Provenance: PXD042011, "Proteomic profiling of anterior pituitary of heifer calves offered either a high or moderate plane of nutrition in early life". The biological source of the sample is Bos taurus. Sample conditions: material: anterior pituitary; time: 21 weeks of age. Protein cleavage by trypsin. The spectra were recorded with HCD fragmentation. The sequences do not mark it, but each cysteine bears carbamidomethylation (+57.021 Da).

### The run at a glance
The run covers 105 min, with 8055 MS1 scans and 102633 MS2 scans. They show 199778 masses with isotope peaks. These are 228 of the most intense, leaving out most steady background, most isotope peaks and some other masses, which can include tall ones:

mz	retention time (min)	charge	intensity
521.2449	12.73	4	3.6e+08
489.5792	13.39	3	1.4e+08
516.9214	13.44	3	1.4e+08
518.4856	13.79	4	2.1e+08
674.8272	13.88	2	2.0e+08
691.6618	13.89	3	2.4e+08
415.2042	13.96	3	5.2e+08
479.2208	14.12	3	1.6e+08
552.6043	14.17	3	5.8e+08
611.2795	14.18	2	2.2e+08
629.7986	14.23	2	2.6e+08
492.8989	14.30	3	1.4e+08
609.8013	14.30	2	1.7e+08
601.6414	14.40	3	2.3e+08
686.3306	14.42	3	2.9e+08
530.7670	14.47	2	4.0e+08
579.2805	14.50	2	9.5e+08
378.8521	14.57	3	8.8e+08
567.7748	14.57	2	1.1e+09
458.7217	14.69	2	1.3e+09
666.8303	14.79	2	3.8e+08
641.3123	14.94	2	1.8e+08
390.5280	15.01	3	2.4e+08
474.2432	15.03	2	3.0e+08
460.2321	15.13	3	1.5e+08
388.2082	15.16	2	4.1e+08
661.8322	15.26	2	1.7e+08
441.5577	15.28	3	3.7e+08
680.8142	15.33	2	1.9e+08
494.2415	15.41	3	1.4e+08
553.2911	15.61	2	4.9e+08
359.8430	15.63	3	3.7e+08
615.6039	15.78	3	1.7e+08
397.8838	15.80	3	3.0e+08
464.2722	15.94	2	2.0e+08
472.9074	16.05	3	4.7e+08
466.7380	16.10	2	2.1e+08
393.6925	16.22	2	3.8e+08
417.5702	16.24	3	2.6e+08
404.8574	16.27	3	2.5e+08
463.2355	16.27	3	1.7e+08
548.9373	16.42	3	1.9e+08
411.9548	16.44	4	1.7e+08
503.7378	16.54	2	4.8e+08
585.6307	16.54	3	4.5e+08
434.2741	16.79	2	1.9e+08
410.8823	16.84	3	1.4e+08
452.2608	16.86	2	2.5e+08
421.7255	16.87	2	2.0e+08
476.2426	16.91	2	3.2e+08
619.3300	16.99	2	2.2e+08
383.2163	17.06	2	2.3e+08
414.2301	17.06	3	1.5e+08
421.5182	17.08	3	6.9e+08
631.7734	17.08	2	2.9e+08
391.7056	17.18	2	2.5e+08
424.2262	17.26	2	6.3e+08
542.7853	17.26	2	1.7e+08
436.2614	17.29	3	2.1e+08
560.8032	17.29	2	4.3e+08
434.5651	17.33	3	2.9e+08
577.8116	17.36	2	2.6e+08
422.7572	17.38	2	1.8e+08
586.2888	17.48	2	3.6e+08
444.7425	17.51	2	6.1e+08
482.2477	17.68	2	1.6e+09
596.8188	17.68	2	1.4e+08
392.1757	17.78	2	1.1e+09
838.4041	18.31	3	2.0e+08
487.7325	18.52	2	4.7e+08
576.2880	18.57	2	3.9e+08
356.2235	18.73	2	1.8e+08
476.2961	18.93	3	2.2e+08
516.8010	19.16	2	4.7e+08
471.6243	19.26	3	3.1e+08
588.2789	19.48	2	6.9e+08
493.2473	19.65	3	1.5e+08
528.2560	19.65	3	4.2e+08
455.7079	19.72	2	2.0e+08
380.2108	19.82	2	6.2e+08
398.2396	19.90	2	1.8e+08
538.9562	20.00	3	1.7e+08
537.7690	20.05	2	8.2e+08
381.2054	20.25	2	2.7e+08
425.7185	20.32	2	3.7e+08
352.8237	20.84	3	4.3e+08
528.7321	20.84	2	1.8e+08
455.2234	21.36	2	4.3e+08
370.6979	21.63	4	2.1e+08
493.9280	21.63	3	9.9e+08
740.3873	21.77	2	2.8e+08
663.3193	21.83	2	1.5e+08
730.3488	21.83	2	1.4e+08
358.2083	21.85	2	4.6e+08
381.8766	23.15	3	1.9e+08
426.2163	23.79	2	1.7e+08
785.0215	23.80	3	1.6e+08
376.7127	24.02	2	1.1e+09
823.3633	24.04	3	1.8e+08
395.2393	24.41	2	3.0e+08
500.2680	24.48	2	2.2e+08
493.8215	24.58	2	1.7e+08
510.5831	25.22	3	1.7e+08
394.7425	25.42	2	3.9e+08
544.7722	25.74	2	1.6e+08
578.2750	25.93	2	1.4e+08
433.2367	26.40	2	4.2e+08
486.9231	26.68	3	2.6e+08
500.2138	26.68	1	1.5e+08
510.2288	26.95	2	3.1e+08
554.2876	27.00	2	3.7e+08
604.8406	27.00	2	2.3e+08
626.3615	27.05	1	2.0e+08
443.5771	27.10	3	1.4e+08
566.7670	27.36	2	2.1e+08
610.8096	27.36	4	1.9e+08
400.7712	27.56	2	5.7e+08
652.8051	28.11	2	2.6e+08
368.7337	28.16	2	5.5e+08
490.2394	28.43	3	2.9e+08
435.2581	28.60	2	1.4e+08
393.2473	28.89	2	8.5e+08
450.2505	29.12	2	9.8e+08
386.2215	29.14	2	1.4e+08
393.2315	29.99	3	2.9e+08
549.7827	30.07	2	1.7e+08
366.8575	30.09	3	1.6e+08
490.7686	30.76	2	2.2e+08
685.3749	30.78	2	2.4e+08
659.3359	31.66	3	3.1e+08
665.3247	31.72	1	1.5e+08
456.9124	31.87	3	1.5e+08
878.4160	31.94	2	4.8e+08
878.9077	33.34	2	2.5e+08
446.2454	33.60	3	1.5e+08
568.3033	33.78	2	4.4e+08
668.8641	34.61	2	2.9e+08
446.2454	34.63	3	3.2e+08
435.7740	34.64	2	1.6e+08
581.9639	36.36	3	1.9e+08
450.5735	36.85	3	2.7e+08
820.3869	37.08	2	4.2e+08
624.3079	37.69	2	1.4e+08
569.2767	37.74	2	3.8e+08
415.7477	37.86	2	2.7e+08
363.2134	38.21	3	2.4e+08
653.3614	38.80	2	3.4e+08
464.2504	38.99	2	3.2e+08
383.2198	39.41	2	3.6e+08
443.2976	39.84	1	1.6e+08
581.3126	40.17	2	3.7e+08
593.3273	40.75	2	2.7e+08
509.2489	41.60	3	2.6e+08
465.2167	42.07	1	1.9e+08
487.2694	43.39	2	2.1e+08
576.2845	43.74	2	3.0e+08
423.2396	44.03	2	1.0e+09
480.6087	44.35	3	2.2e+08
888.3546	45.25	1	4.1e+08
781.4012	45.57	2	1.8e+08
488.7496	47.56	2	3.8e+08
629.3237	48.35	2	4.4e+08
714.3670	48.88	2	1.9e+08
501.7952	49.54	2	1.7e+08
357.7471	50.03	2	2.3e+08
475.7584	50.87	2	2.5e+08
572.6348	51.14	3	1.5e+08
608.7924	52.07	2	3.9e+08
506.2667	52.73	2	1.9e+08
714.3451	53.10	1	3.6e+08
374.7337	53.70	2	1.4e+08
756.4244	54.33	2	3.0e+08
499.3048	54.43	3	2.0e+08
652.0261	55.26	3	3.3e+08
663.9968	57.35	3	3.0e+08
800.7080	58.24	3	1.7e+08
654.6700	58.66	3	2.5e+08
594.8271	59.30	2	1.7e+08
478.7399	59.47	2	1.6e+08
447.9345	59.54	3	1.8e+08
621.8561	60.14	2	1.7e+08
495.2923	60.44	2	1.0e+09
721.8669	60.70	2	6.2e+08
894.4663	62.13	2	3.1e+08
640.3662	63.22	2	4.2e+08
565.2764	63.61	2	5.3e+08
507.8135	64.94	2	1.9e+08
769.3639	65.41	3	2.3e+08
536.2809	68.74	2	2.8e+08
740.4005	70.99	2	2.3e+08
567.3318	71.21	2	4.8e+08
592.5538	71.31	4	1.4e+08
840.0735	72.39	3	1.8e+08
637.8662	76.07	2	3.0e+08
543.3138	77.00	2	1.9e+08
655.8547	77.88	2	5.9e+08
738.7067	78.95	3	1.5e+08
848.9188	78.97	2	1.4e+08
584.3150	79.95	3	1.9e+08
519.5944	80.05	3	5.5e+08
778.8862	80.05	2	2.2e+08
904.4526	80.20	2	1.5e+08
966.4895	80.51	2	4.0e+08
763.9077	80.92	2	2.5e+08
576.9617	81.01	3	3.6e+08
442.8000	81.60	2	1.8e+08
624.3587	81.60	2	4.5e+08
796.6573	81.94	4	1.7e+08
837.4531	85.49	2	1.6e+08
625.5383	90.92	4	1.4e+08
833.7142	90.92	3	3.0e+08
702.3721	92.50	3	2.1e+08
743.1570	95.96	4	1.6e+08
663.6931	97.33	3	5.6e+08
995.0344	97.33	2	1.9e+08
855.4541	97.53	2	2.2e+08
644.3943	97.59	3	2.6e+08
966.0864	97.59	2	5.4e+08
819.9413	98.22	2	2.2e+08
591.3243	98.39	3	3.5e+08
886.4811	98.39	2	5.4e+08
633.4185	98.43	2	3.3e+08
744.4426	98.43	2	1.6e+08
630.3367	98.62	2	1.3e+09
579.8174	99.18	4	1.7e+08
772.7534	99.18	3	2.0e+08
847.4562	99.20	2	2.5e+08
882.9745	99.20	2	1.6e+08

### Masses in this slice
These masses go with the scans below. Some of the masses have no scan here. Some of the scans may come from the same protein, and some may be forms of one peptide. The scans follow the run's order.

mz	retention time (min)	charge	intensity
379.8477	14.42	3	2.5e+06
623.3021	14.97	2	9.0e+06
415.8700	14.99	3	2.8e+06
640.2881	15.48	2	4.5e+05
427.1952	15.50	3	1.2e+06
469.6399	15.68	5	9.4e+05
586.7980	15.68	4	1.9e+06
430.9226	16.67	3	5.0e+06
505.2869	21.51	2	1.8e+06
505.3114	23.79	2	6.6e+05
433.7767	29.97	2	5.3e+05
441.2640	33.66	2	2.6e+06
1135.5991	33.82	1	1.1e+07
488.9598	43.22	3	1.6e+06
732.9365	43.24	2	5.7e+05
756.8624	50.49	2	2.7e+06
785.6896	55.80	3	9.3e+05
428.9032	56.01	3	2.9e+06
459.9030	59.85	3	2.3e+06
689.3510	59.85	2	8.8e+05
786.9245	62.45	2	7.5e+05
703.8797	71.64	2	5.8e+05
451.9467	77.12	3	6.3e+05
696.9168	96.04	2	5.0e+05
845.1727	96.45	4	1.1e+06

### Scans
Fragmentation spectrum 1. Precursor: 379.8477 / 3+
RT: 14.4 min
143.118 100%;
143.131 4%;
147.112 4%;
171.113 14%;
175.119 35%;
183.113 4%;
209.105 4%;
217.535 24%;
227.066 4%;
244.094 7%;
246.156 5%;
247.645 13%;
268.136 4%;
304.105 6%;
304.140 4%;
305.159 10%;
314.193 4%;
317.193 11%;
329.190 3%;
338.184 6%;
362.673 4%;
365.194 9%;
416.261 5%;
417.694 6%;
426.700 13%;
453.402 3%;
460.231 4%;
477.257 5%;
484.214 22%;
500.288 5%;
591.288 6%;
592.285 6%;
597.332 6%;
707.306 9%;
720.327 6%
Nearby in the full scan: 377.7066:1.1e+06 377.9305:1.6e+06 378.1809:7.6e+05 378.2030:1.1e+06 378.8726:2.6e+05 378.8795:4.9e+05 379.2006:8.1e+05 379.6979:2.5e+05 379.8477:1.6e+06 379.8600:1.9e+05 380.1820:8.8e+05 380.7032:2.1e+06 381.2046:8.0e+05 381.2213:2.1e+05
Assignment: GLDQDDYRR
Probability: 99%
From: Tight junction protein 2 (TJP2, A0A3Q1NJS7)
Peak annotations:
- 143.118: a2
- 171.113: b2
- 175.119: y1
- 244.094: internal DQ
- 247.645: y3 2+
- 305.159: y4 2+
- 314.193: y2-NH3
- 362.673: y5 2+
- 417.694: y6-H2O 2+
- 426.700: y6 2+
- 477.257: y3-NH3
- 484.214: y7 2+
- 592.285: y4-NH3
- 707.306: y5-NH3

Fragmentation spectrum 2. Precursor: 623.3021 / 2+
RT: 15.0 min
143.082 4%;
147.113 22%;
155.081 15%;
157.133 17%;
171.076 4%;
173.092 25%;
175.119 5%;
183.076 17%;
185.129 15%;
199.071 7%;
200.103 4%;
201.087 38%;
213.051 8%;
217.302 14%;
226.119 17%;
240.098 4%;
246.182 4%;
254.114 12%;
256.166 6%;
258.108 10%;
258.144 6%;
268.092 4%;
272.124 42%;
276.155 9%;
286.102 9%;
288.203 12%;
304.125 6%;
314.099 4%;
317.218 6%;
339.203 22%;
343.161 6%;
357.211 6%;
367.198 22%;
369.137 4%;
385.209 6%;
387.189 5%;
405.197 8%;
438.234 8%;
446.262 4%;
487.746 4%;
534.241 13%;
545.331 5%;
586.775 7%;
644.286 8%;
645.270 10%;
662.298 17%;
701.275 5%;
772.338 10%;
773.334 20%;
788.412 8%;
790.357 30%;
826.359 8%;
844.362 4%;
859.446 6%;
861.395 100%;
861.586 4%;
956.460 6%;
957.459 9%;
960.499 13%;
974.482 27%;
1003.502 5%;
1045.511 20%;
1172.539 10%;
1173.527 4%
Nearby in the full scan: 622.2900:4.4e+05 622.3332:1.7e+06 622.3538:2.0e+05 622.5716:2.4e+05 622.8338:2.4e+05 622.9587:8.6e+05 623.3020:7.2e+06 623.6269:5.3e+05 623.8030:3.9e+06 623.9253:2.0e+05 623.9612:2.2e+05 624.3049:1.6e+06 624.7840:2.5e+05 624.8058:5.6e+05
Assignment: EAALAQQEEEK
Probability: 99%
From: Spliceosome associated factor 3, U4/U6 recycling protein (SART3, A0ABI0NTJ2)
Peak annotations:
- 143.082: internal AA
- 147.113: y1
- 157.133: internal AL-CO
- 173.092: a2
- 183.076: b2-H2O
- 185.129: internal AL
- 200.103: internal AQ
- 201.087: b2
- 240.098: internal QE-H2O
- 254.114: b3-H2O
- 256.166: internal AAL
- 258.108: internal QE
- 258.144: y2-H2O
- 272.124: b3
- 276.155: y2
- 357.211: a4
- 367.198: b4-H2O
- 385.209: b4
- 387.189: y3-H2O
- 405.197: y3
- 438.234: b5-H2O
- 487.746: y8 2+
- 534.241: y4
- 644.286: y5-H2O
- 645.270: y5-NH3
- 662.298: y5
- 773.334: y6-NH3
- 790.357: y6
- 844.362: y7-NH3
- 861.395: y7
- 956.460: y8-H2O
- 957.459: y8-NH3
- 974.482: y8
- 1045.511: y9

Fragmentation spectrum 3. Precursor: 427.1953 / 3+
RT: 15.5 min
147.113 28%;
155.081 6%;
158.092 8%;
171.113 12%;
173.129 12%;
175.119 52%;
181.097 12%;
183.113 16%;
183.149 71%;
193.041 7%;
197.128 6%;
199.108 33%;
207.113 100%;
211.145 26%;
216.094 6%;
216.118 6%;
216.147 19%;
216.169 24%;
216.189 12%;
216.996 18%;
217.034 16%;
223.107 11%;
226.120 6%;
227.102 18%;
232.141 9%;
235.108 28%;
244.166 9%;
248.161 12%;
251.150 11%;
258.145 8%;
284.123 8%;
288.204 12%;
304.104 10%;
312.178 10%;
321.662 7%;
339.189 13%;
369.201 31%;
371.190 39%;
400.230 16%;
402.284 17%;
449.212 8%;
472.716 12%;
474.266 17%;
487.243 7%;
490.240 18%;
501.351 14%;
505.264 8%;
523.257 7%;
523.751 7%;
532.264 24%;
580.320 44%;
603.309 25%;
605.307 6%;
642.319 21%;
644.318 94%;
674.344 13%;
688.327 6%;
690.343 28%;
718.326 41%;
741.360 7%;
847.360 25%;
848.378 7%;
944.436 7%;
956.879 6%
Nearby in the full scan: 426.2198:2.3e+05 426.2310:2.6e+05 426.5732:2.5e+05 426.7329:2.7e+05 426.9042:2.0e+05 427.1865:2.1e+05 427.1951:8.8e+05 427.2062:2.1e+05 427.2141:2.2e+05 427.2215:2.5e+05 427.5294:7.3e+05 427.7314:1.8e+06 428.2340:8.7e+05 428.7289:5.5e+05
Assignment: AYTPEGEYGHR
Probability: 99%
From: Tight junction protein 2 (TJP2, A0A3Q1NJS7)
Peak annotations:
- 158.092: y1-NH3
- 175.119: y1
- 207.113: a2
- 235.108: b2
- 284.123: internal PEG
- 312.178: y2
- 369.201: y3
- 472.716: y8 2+
- 532.264: y4
- 718.326: y6
- 847.360: y7
- 944.436: y8

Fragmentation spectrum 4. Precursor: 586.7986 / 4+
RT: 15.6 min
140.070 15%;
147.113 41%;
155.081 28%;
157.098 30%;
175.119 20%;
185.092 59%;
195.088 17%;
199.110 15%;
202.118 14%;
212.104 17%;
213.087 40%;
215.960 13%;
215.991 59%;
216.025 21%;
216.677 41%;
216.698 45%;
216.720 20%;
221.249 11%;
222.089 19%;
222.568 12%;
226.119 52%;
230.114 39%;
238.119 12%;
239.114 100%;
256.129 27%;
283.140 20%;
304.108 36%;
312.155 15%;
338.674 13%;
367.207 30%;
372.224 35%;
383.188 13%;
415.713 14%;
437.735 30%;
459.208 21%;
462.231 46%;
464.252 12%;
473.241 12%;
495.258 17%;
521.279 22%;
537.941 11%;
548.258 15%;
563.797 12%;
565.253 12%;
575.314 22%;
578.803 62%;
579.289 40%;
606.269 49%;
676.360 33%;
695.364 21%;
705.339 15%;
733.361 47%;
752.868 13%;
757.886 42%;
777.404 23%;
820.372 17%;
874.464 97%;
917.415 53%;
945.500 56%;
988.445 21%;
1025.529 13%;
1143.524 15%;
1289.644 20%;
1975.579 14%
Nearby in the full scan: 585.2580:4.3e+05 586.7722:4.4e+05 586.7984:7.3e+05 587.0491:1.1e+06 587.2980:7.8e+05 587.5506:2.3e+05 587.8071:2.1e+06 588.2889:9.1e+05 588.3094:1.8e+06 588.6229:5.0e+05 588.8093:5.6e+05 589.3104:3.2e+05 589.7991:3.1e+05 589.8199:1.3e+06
Assignment: THKPDPGPPQYTSSRPPEPQK
Probability: 99%
From: Tight junction protein 2 (TJP2, A0A3Q1NJS7)
Peak annotations:
- 147.113: y1
- 226.119: b6 3+
- 239.114: b2
- 338.674: b6 2+
- 367.207: b3
- 372.224: y3
- 415.713: b8 2+
- 473.241: y12 3+
- 537.941: y14 3+
- 563.797: y10 2+
- 579.289: b5
- 695.364: y6
- 733.361: b7
- 757.886: y13 2+
- 1025.529: y9
- 1289.644: y11

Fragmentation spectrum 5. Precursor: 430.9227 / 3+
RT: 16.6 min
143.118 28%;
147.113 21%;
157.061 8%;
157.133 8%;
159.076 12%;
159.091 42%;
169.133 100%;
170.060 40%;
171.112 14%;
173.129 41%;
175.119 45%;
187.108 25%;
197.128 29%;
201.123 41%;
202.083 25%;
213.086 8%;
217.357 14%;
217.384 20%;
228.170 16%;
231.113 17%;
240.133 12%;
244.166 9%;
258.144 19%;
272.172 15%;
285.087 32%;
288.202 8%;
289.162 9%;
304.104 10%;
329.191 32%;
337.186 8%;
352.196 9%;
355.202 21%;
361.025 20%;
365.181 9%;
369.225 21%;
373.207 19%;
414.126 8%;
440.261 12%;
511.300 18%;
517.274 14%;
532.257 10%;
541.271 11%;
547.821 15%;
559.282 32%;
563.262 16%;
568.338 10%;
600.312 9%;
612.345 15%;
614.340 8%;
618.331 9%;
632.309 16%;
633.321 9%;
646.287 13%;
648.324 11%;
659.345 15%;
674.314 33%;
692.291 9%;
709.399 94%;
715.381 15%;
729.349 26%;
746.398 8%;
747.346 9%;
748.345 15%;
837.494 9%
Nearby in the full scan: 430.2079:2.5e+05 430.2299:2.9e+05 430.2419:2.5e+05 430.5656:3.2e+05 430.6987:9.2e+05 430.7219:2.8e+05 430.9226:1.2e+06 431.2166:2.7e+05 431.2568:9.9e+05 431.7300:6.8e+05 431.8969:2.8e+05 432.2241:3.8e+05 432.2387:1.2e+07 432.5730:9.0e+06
Assignment: no confident match

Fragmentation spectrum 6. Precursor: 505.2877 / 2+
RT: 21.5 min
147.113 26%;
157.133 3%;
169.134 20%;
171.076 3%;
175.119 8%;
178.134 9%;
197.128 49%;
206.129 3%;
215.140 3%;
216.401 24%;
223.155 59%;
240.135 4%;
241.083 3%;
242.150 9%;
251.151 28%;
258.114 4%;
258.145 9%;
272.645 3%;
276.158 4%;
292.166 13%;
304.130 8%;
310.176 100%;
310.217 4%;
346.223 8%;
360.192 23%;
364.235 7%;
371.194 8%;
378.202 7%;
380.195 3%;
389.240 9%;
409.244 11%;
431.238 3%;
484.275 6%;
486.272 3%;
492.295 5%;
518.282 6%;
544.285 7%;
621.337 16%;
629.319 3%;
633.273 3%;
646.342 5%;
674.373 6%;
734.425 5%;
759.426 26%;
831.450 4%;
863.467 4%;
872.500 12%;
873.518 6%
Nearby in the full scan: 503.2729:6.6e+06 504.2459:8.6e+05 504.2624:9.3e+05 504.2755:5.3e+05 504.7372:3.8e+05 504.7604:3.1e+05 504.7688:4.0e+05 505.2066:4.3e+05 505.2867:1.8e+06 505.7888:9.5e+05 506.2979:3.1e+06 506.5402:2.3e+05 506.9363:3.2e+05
Assignment: HIIQELEK
Probability: 99%
From: Kynureninase (KYNU, A0A3Q1MGN6)
Peak annotations:
- 147.113: y1
- 223.155: a2
- 251.151: b2
- 258.145: y2-H2O
- 276.158: y2
- 346.223: b3-H2O
- 364.235: b3
- 371.194: internal IQE
- 389.240: y3
- 484.275: internal IIQE
- 492.295: b4
- 518.282: y4
- 621.337: b5
- 629.319: y5-NH3
- 646.342: y5
- 734.425: b6
- 759.426: y6
- 863.467: b7
- 872.500: y7

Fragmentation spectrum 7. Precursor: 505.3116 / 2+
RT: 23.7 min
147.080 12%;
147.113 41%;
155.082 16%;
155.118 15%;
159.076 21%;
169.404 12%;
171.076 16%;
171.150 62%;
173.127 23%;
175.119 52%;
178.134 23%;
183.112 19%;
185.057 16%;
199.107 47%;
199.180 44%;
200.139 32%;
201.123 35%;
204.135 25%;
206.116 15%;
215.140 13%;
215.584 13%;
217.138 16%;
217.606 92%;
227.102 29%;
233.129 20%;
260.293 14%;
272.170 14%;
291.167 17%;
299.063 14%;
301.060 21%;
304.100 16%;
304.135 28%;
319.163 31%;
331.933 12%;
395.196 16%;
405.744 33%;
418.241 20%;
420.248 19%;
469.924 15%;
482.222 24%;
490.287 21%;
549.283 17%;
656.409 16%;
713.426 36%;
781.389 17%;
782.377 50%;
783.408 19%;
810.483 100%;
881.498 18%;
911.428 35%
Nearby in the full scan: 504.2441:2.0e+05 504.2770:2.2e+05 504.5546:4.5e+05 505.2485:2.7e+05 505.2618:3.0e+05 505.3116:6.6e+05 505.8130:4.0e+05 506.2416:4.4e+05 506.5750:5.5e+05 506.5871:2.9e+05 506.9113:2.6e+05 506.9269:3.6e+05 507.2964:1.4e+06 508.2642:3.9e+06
Assignment: KAPGSALLPR
Probability: 98%
From: Spliceosome associated factor 3, U4/U6 recycling protein (SART3, A0ABI0NTJ2)
Peak annotations:
- 175.119: y1
- 183.112: b2-NH3
- 200.139: b2
- 272.170: y2
- 405.744: y8 2+
- 656.409: y6
- 713.426: y7
- 810.483: y8

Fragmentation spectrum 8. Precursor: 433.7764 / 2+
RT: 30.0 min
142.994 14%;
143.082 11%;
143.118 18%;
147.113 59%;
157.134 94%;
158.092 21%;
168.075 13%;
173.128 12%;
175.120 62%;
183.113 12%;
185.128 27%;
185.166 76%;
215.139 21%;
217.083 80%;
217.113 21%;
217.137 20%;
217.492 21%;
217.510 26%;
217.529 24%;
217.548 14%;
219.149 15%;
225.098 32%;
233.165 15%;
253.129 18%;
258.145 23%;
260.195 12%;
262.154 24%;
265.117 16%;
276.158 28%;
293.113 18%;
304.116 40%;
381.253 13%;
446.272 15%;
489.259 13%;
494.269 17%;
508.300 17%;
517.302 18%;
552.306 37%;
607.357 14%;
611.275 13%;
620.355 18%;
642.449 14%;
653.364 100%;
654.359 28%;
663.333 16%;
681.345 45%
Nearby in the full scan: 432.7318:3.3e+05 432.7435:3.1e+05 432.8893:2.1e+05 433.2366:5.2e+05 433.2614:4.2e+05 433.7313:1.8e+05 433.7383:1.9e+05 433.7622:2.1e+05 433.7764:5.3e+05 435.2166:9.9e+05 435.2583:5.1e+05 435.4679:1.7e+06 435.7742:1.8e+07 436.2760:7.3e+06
Assignment: SHGLVILK
Probability: 45%
From: Receptor-interacting serine/threonine-protein kinase 1 (RIPK1, A0AAF6DMH7), if the peptide is right
Peak annotations:
- 147.113: y1
- 225.098: b2
- 260.195: y2
- 494.269: b5
- 607.357: b6
- 642.449: y6

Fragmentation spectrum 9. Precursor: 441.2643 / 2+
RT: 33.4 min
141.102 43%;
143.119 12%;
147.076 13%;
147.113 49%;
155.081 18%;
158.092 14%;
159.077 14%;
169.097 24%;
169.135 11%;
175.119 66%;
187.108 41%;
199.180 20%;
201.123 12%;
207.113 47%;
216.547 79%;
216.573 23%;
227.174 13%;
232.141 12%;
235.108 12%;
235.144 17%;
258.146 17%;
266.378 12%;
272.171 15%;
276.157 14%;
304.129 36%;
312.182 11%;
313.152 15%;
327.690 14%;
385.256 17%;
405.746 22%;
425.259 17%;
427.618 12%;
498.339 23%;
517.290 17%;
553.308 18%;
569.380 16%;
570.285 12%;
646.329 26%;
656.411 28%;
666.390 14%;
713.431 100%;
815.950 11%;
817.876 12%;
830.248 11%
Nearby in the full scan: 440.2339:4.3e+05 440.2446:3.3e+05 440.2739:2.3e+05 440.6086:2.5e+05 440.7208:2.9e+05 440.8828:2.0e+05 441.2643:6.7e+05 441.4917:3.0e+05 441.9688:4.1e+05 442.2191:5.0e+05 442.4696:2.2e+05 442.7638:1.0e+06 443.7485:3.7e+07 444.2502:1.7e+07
Against scan 7, this peptide measures about 128.09 Da lighter. The peaks in common include scan 7's y1, y2, y6, y7 and y8 2+.
Assignment: APGSALLPR
Probability: 99%
From: Spliceosome associated factor 3, U4/U6 recycling protein (SART3, A0ABI0NTJ2)
Peak annotations:
- 141.102: a2
- 158.092: y1-NH3
- 169.097: b2
- 175.119: y1
- 272.171: y2
- 313.152: b4
- 385.256: y3
- 405.746: y8 2+
- 498.339: y4
- 569.380: y5
- 656.411: y6
- 713.431: y7

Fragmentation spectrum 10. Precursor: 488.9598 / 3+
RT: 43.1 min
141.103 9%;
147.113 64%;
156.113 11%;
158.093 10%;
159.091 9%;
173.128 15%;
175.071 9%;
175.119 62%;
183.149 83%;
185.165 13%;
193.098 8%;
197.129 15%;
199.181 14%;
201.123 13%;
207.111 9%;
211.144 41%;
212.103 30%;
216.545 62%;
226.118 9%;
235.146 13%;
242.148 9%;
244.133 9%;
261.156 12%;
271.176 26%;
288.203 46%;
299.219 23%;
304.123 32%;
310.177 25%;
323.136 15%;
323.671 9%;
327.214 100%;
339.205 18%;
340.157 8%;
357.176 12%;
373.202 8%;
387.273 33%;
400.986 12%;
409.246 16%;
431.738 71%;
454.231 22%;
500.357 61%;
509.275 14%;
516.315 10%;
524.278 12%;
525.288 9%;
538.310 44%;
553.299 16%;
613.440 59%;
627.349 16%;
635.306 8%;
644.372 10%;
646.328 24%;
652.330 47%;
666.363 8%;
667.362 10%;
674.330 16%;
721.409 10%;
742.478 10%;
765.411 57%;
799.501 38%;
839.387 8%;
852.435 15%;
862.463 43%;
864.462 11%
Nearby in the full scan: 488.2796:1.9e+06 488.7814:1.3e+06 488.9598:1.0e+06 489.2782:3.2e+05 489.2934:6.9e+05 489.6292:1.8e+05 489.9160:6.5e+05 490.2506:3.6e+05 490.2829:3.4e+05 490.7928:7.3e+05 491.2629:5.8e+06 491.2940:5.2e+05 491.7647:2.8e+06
Assignment: RAVPNQGEILVIR
Probability: 99%
From: dynamin GTPase (DNM2, A0ABI0NJP7)
Peak annotations:
- 158.093: y1-NH3
- 175.119: y1
- 271.176: y2-NH3
- 288.203: y2
- 299.219: a3
- 327.214: b3
- 387.273: y3
- 500.357: y4
- 538.310: b5
- 613.440: y5
- 666.363: b6
- 742.478: y6
- 799.501: y7
- 852.435: b8

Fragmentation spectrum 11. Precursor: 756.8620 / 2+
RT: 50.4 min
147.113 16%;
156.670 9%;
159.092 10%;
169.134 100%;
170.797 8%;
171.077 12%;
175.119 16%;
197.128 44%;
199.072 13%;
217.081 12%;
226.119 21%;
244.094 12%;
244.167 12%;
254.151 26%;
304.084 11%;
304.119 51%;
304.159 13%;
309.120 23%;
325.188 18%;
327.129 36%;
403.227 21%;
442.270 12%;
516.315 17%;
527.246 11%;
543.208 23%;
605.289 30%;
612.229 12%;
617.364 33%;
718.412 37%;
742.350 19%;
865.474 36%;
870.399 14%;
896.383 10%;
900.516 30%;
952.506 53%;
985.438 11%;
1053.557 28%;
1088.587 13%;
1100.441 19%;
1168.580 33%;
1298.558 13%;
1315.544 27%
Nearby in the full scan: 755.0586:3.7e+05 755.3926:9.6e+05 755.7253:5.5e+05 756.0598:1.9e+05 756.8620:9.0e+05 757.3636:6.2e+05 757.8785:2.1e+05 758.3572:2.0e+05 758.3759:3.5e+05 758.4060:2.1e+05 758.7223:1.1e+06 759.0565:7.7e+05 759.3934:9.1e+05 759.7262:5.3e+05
Assignment: ESQDTSFTTLVER
Probability: 99%
From: Glutamine--fructose-6-phosphate aminotransferase [isomerizing] 1 (GFPT1, A0AAA9STY1)
Peak annotations:
- 175.119: y1
- 199.072: b2-H2O
- 217.081: b2
- 304.159: y2
- 327.129: b3-H2O
- 403.227: y3
- 516.315: y4
- 543.208: b5-H2O
- 617.364: y5
- 718.412: y6
- 865.474: y7
- 952.506: y8
- 1053.557: y9
- 1168.580: y10

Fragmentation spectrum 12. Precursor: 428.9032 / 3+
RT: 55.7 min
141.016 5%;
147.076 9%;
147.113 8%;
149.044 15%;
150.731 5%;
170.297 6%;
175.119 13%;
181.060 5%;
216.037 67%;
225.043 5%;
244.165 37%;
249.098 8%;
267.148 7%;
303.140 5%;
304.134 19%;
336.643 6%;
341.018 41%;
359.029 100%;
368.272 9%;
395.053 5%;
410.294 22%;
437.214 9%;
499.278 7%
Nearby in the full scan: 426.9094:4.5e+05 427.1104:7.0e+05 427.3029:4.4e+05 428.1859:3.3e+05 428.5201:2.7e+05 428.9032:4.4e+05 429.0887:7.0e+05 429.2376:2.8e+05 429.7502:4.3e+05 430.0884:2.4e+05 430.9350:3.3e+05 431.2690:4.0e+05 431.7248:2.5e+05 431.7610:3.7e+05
Assignment: LNGTITTPGWPK
Probability: 55%
From: Metalloendopeptidase (TLL1, F1N0X6), if the peptide is right
Peak annotations:
- 147.113: y1
- 244.165: y2
- 267.148: b3-H2O
- 499.278: b5

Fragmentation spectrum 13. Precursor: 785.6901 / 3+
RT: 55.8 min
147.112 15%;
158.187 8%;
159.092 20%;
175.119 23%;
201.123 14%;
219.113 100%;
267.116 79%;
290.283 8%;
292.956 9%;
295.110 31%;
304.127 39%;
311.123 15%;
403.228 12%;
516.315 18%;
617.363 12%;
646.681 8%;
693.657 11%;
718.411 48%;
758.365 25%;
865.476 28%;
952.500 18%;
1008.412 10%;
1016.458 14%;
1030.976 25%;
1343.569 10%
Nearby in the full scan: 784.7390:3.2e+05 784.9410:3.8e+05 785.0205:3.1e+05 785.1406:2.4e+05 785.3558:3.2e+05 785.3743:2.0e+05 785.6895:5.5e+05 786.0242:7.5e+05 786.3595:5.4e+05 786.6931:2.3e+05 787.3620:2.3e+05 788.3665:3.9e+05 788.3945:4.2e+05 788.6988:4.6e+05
Against scan 11, this peptide measures about 842.34 Da heavier. The peaks in common include that scan's y1, y3, y4, y5, y6, y7 and y8.
Assignment: YMYDNRESQDTSFTTLVER
Probability: 90%
From: Glutamine--fructose-6-phosphate aminotransferase [isomerizing] 1 (GFPT1, A0AAA9STY1)
Peak annotations:
- 175.119: y1
- 267.116: a2
- 295.110: b2
- 403.228: y3
- 516.315: y4
- 617.363: y5
- 718.411: y6
- 865.476: y7
- 952.500: y8
- 1030.976: y17 2+

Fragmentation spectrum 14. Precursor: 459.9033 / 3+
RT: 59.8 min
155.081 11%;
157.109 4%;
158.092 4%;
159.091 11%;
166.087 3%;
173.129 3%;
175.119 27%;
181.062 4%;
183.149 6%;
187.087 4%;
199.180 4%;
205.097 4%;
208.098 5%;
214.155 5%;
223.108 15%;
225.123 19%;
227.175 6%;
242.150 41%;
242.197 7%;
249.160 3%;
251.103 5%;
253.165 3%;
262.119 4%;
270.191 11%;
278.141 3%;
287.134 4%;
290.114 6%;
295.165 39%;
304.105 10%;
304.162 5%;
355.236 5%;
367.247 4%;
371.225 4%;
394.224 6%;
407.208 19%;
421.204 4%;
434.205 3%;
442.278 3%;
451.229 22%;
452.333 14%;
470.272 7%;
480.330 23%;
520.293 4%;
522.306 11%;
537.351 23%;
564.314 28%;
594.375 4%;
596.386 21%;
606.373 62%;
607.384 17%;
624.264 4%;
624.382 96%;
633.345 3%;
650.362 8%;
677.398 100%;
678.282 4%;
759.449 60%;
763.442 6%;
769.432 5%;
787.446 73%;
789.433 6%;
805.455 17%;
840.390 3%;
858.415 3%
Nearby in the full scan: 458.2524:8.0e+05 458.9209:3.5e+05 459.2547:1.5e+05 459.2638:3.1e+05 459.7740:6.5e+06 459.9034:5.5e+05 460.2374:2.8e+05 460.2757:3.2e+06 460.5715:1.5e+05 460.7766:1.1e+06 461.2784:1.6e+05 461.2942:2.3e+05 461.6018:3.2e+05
Assignment: ARELWDSIMTR
Probability: 90%
From: Spliceosome associated factor 3, U4/U6 recycling protein (SART3, A0ABI0NTJ2)
Peak annotations:
- 157.109: y1-H2O
- 158.092: y1-NH3
- 159.091: W immonium
- 175.119: y1
- 295.165: y5-H2O 2+
- 304.162: y5 2+
- 407.208: y3
- 442.278: a4
- 470.272: b4
- 520.293: y4
- 840.390: b7-H2O
- 858.415: b7

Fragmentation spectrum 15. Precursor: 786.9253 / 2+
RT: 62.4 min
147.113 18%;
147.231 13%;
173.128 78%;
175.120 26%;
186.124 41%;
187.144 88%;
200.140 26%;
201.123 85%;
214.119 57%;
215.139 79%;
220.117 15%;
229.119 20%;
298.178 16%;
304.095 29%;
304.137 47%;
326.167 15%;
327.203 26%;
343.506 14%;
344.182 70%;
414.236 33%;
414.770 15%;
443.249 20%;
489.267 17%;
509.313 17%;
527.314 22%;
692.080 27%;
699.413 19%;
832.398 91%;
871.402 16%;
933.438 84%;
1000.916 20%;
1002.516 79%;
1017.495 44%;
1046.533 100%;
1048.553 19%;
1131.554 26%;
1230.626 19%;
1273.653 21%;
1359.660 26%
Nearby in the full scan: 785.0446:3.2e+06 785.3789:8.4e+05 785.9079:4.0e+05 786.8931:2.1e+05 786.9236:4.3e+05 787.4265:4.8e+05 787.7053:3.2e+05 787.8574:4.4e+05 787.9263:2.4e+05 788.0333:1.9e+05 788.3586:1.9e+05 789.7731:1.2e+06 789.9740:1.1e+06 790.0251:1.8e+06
Assignment: TVVNIITPSCIAER
Probability: 99%
From: Kynureninase (KYNU, A0A3Q1MGN6)
Peak annotations:
- 173.128: a2
- 175.120: y1
- 201.123: b2
- 327.203: internal VNI
- 414.236: b4
- 509.313: b5-H2O
- 527.314: b5
- 832.398: y7
- 933.438: y8
- 1046.533: y9
- 1273.653: y11

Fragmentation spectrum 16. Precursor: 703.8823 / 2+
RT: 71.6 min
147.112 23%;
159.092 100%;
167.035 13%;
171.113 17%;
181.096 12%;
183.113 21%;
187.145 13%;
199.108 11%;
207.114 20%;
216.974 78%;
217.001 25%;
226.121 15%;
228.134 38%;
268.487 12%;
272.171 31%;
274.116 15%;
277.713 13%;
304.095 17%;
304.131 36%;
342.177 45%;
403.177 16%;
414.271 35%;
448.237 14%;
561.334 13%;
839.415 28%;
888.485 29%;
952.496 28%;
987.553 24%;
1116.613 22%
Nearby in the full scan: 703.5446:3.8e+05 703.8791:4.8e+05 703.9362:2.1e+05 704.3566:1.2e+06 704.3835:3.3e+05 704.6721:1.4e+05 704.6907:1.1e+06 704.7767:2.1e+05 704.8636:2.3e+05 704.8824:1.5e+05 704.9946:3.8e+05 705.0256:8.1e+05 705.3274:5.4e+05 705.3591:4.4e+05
Assignment: LNNLIYDISDVK
Probability: 99%
From: Elongator complex protein 4 (ELP4, Q2TBH6)
Peak annotations:
- 147.112: y1
- 228.134: b2
- 342.177: b3
- 448.237: y4
- 839.415: y7
- 952.496: y8

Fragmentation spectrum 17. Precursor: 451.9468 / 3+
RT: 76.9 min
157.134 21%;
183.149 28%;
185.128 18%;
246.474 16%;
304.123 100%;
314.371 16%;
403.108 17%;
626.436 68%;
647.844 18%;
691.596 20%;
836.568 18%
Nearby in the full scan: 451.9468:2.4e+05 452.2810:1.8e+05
Assignment: LAEGFPLPLLRK
Probability: 90%
From: Lipopolysaccharide-binding protein (LBP, Q2TBI0)
Peak annotations:
- 157.134: a2
- 185.128: b2
- 626.436: y5
- 836.568: y7

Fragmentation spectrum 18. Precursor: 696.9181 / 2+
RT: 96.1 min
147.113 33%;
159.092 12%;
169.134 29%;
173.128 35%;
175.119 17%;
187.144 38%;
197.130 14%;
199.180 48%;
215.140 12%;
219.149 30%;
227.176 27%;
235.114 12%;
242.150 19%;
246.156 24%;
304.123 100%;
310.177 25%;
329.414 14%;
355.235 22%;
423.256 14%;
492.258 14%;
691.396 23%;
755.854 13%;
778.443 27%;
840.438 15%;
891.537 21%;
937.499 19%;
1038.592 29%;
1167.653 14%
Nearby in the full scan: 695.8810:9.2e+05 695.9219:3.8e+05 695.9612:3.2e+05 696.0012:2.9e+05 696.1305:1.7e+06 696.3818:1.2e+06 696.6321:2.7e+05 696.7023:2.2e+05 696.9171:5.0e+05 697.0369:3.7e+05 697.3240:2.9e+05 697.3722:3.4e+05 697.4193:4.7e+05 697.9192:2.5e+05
Assignment: LLQFIQNIIYK
Probability: 99%
From: Elongator complex protein 4 (ELP4, Q2TBH6)
Peak annotations:
- 147.113: y1
- 199.180: a2
- 227.176: b2
- 310.177: y2
- 355.235: b3
- 423.256: y3
- 778.443: y6
- 891.537: y7
- 1038.592: y8

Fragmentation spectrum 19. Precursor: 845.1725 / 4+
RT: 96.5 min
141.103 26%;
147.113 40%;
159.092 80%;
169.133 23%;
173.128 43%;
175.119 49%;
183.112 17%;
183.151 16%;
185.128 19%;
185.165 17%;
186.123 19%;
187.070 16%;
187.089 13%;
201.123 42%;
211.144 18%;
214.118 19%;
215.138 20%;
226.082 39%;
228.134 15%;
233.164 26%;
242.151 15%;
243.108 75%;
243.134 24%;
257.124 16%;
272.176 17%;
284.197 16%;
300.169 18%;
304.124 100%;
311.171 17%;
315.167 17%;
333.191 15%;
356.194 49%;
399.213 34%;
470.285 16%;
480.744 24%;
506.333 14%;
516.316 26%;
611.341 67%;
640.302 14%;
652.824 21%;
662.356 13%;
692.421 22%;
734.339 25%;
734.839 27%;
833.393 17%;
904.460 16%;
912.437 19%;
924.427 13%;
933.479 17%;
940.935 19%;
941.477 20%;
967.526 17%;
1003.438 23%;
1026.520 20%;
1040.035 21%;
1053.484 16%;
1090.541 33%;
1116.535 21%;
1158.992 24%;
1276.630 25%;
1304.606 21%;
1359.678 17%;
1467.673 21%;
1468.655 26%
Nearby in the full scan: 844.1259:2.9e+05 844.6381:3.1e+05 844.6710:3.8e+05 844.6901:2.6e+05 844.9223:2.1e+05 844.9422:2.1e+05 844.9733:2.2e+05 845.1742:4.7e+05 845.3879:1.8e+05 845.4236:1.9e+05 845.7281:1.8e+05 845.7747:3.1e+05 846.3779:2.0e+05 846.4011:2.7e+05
Assignment: NQLEIERLEEQLSINVYDYNCHVDLIR at M+2
Probability: 90%
From: Spliceosome associated factor 3, U4/U6 recycling protein (SART3, A0ABI0NTJ2)
Peak annotations:
- 175.119: y1
- 226.082: b2-NH3
- 243.108: b2
- 315.167: internal SIN
- 356.194: b3
- 516.316: y4
- 734.339: y11 2+
- 734.839: y11 2+ M+1
- 1026.520: y8
- 1304.606: y10
- 1467.673: y11

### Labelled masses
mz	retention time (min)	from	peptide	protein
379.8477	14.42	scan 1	GLDQDDYRR	TJP2
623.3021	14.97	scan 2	EAALAQQEEEK	SART3
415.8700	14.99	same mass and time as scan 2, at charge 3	EAALAQQEEEK	SART3
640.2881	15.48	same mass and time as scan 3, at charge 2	AYTPEGEYGHR	TJP2
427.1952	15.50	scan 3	AYTPEGEYGHR	TJP2
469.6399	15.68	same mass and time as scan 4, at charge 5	THKPDPGPPQYTSSRPPEPQK	TJP2
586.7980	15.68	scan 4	THKPDPGPPQYTSSRPPEPQK	TJP2
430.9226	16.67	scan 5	unassigned	-
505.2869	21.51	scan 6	HIIQELEK	KYNU
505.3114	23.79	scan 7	KAPGSALLPR	SART3
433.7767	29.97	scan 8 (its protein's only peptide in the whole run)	SHGLVILK (only a guess)	RIPK1, if the peptide is right (rests on one peptide)
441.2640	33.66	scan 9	APGSALLPR	SART3
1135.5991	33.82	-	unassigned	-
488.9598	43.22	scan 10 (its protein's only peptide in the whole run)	RAVPNQGEILVIR	DNM2 (rests on one peptide)
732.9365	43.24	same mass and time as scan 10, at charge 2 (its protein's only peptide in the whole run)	RAVPNQGEILVIR	DNM2 (rests on one peptide)
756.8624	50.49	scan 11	ESQDTSFTTLVER	GFPT1
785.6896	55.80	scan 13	YMYDNRESQDTSFTTLVER	GFPT1
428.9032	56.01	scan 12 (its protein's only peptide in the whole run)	LNGTITTPGWPK (uncertain)	TLL1, if the peptide is right (rests on one peptide)
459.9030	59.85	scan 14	ARELWDSIMTR	SART3
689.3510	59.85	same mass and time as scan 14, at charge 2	ARELWDSIMTR	SART3
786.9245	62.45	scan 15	TVVNIITPSCIAER	KYNU
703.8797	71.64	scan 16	LNNLIYDISDVK	ELP4
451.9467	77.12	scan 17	LAEGFPLPLLRK	LBP
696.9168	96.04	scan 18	LLQFIQNIIYK	ELP4
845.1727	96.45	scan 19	NQLEIERLEEQLSINVYDYNCHVDLIR at M+2	SART3

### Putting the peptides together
- Scans 1, 3 and 4: 3 peptides of Tight junction protein 2 (TJP2, A0A3Q1NJS7). These scans cover residues 218-226, 243-253 and 1108-1128 of its 1174 residues.
- Scans 2, 7, 9, 14 and 19: 5 peptides of Spliceosome associated factor 3, U4/U6 recycling protein (SART3, A0ABI0NTJ2). These scans cover residues 94-120, 492-502, 587-597 and 891-900 of its 965 residues.
- Scans 6 and 15: 2 peptides of Kynureninase (KYNU, A0A3Q1MGN6). These scans cover residues 418-431 and 445-452 of its 495 residues.
- Scans 11 and 13: 2 peptides of Glutamine--fructose-6-phosphate aminotransferase [isomerizing] 1 (GFPT1, A0AAA9STY1). These scans cover residues 158-176 of its 699 residues.
- Scans 16 and 18: 2 peptides of Elongator complex protein 4 (ELP4, Q2TBH6). These scans cover residues 226-236 and 355-366 of its 423 residues.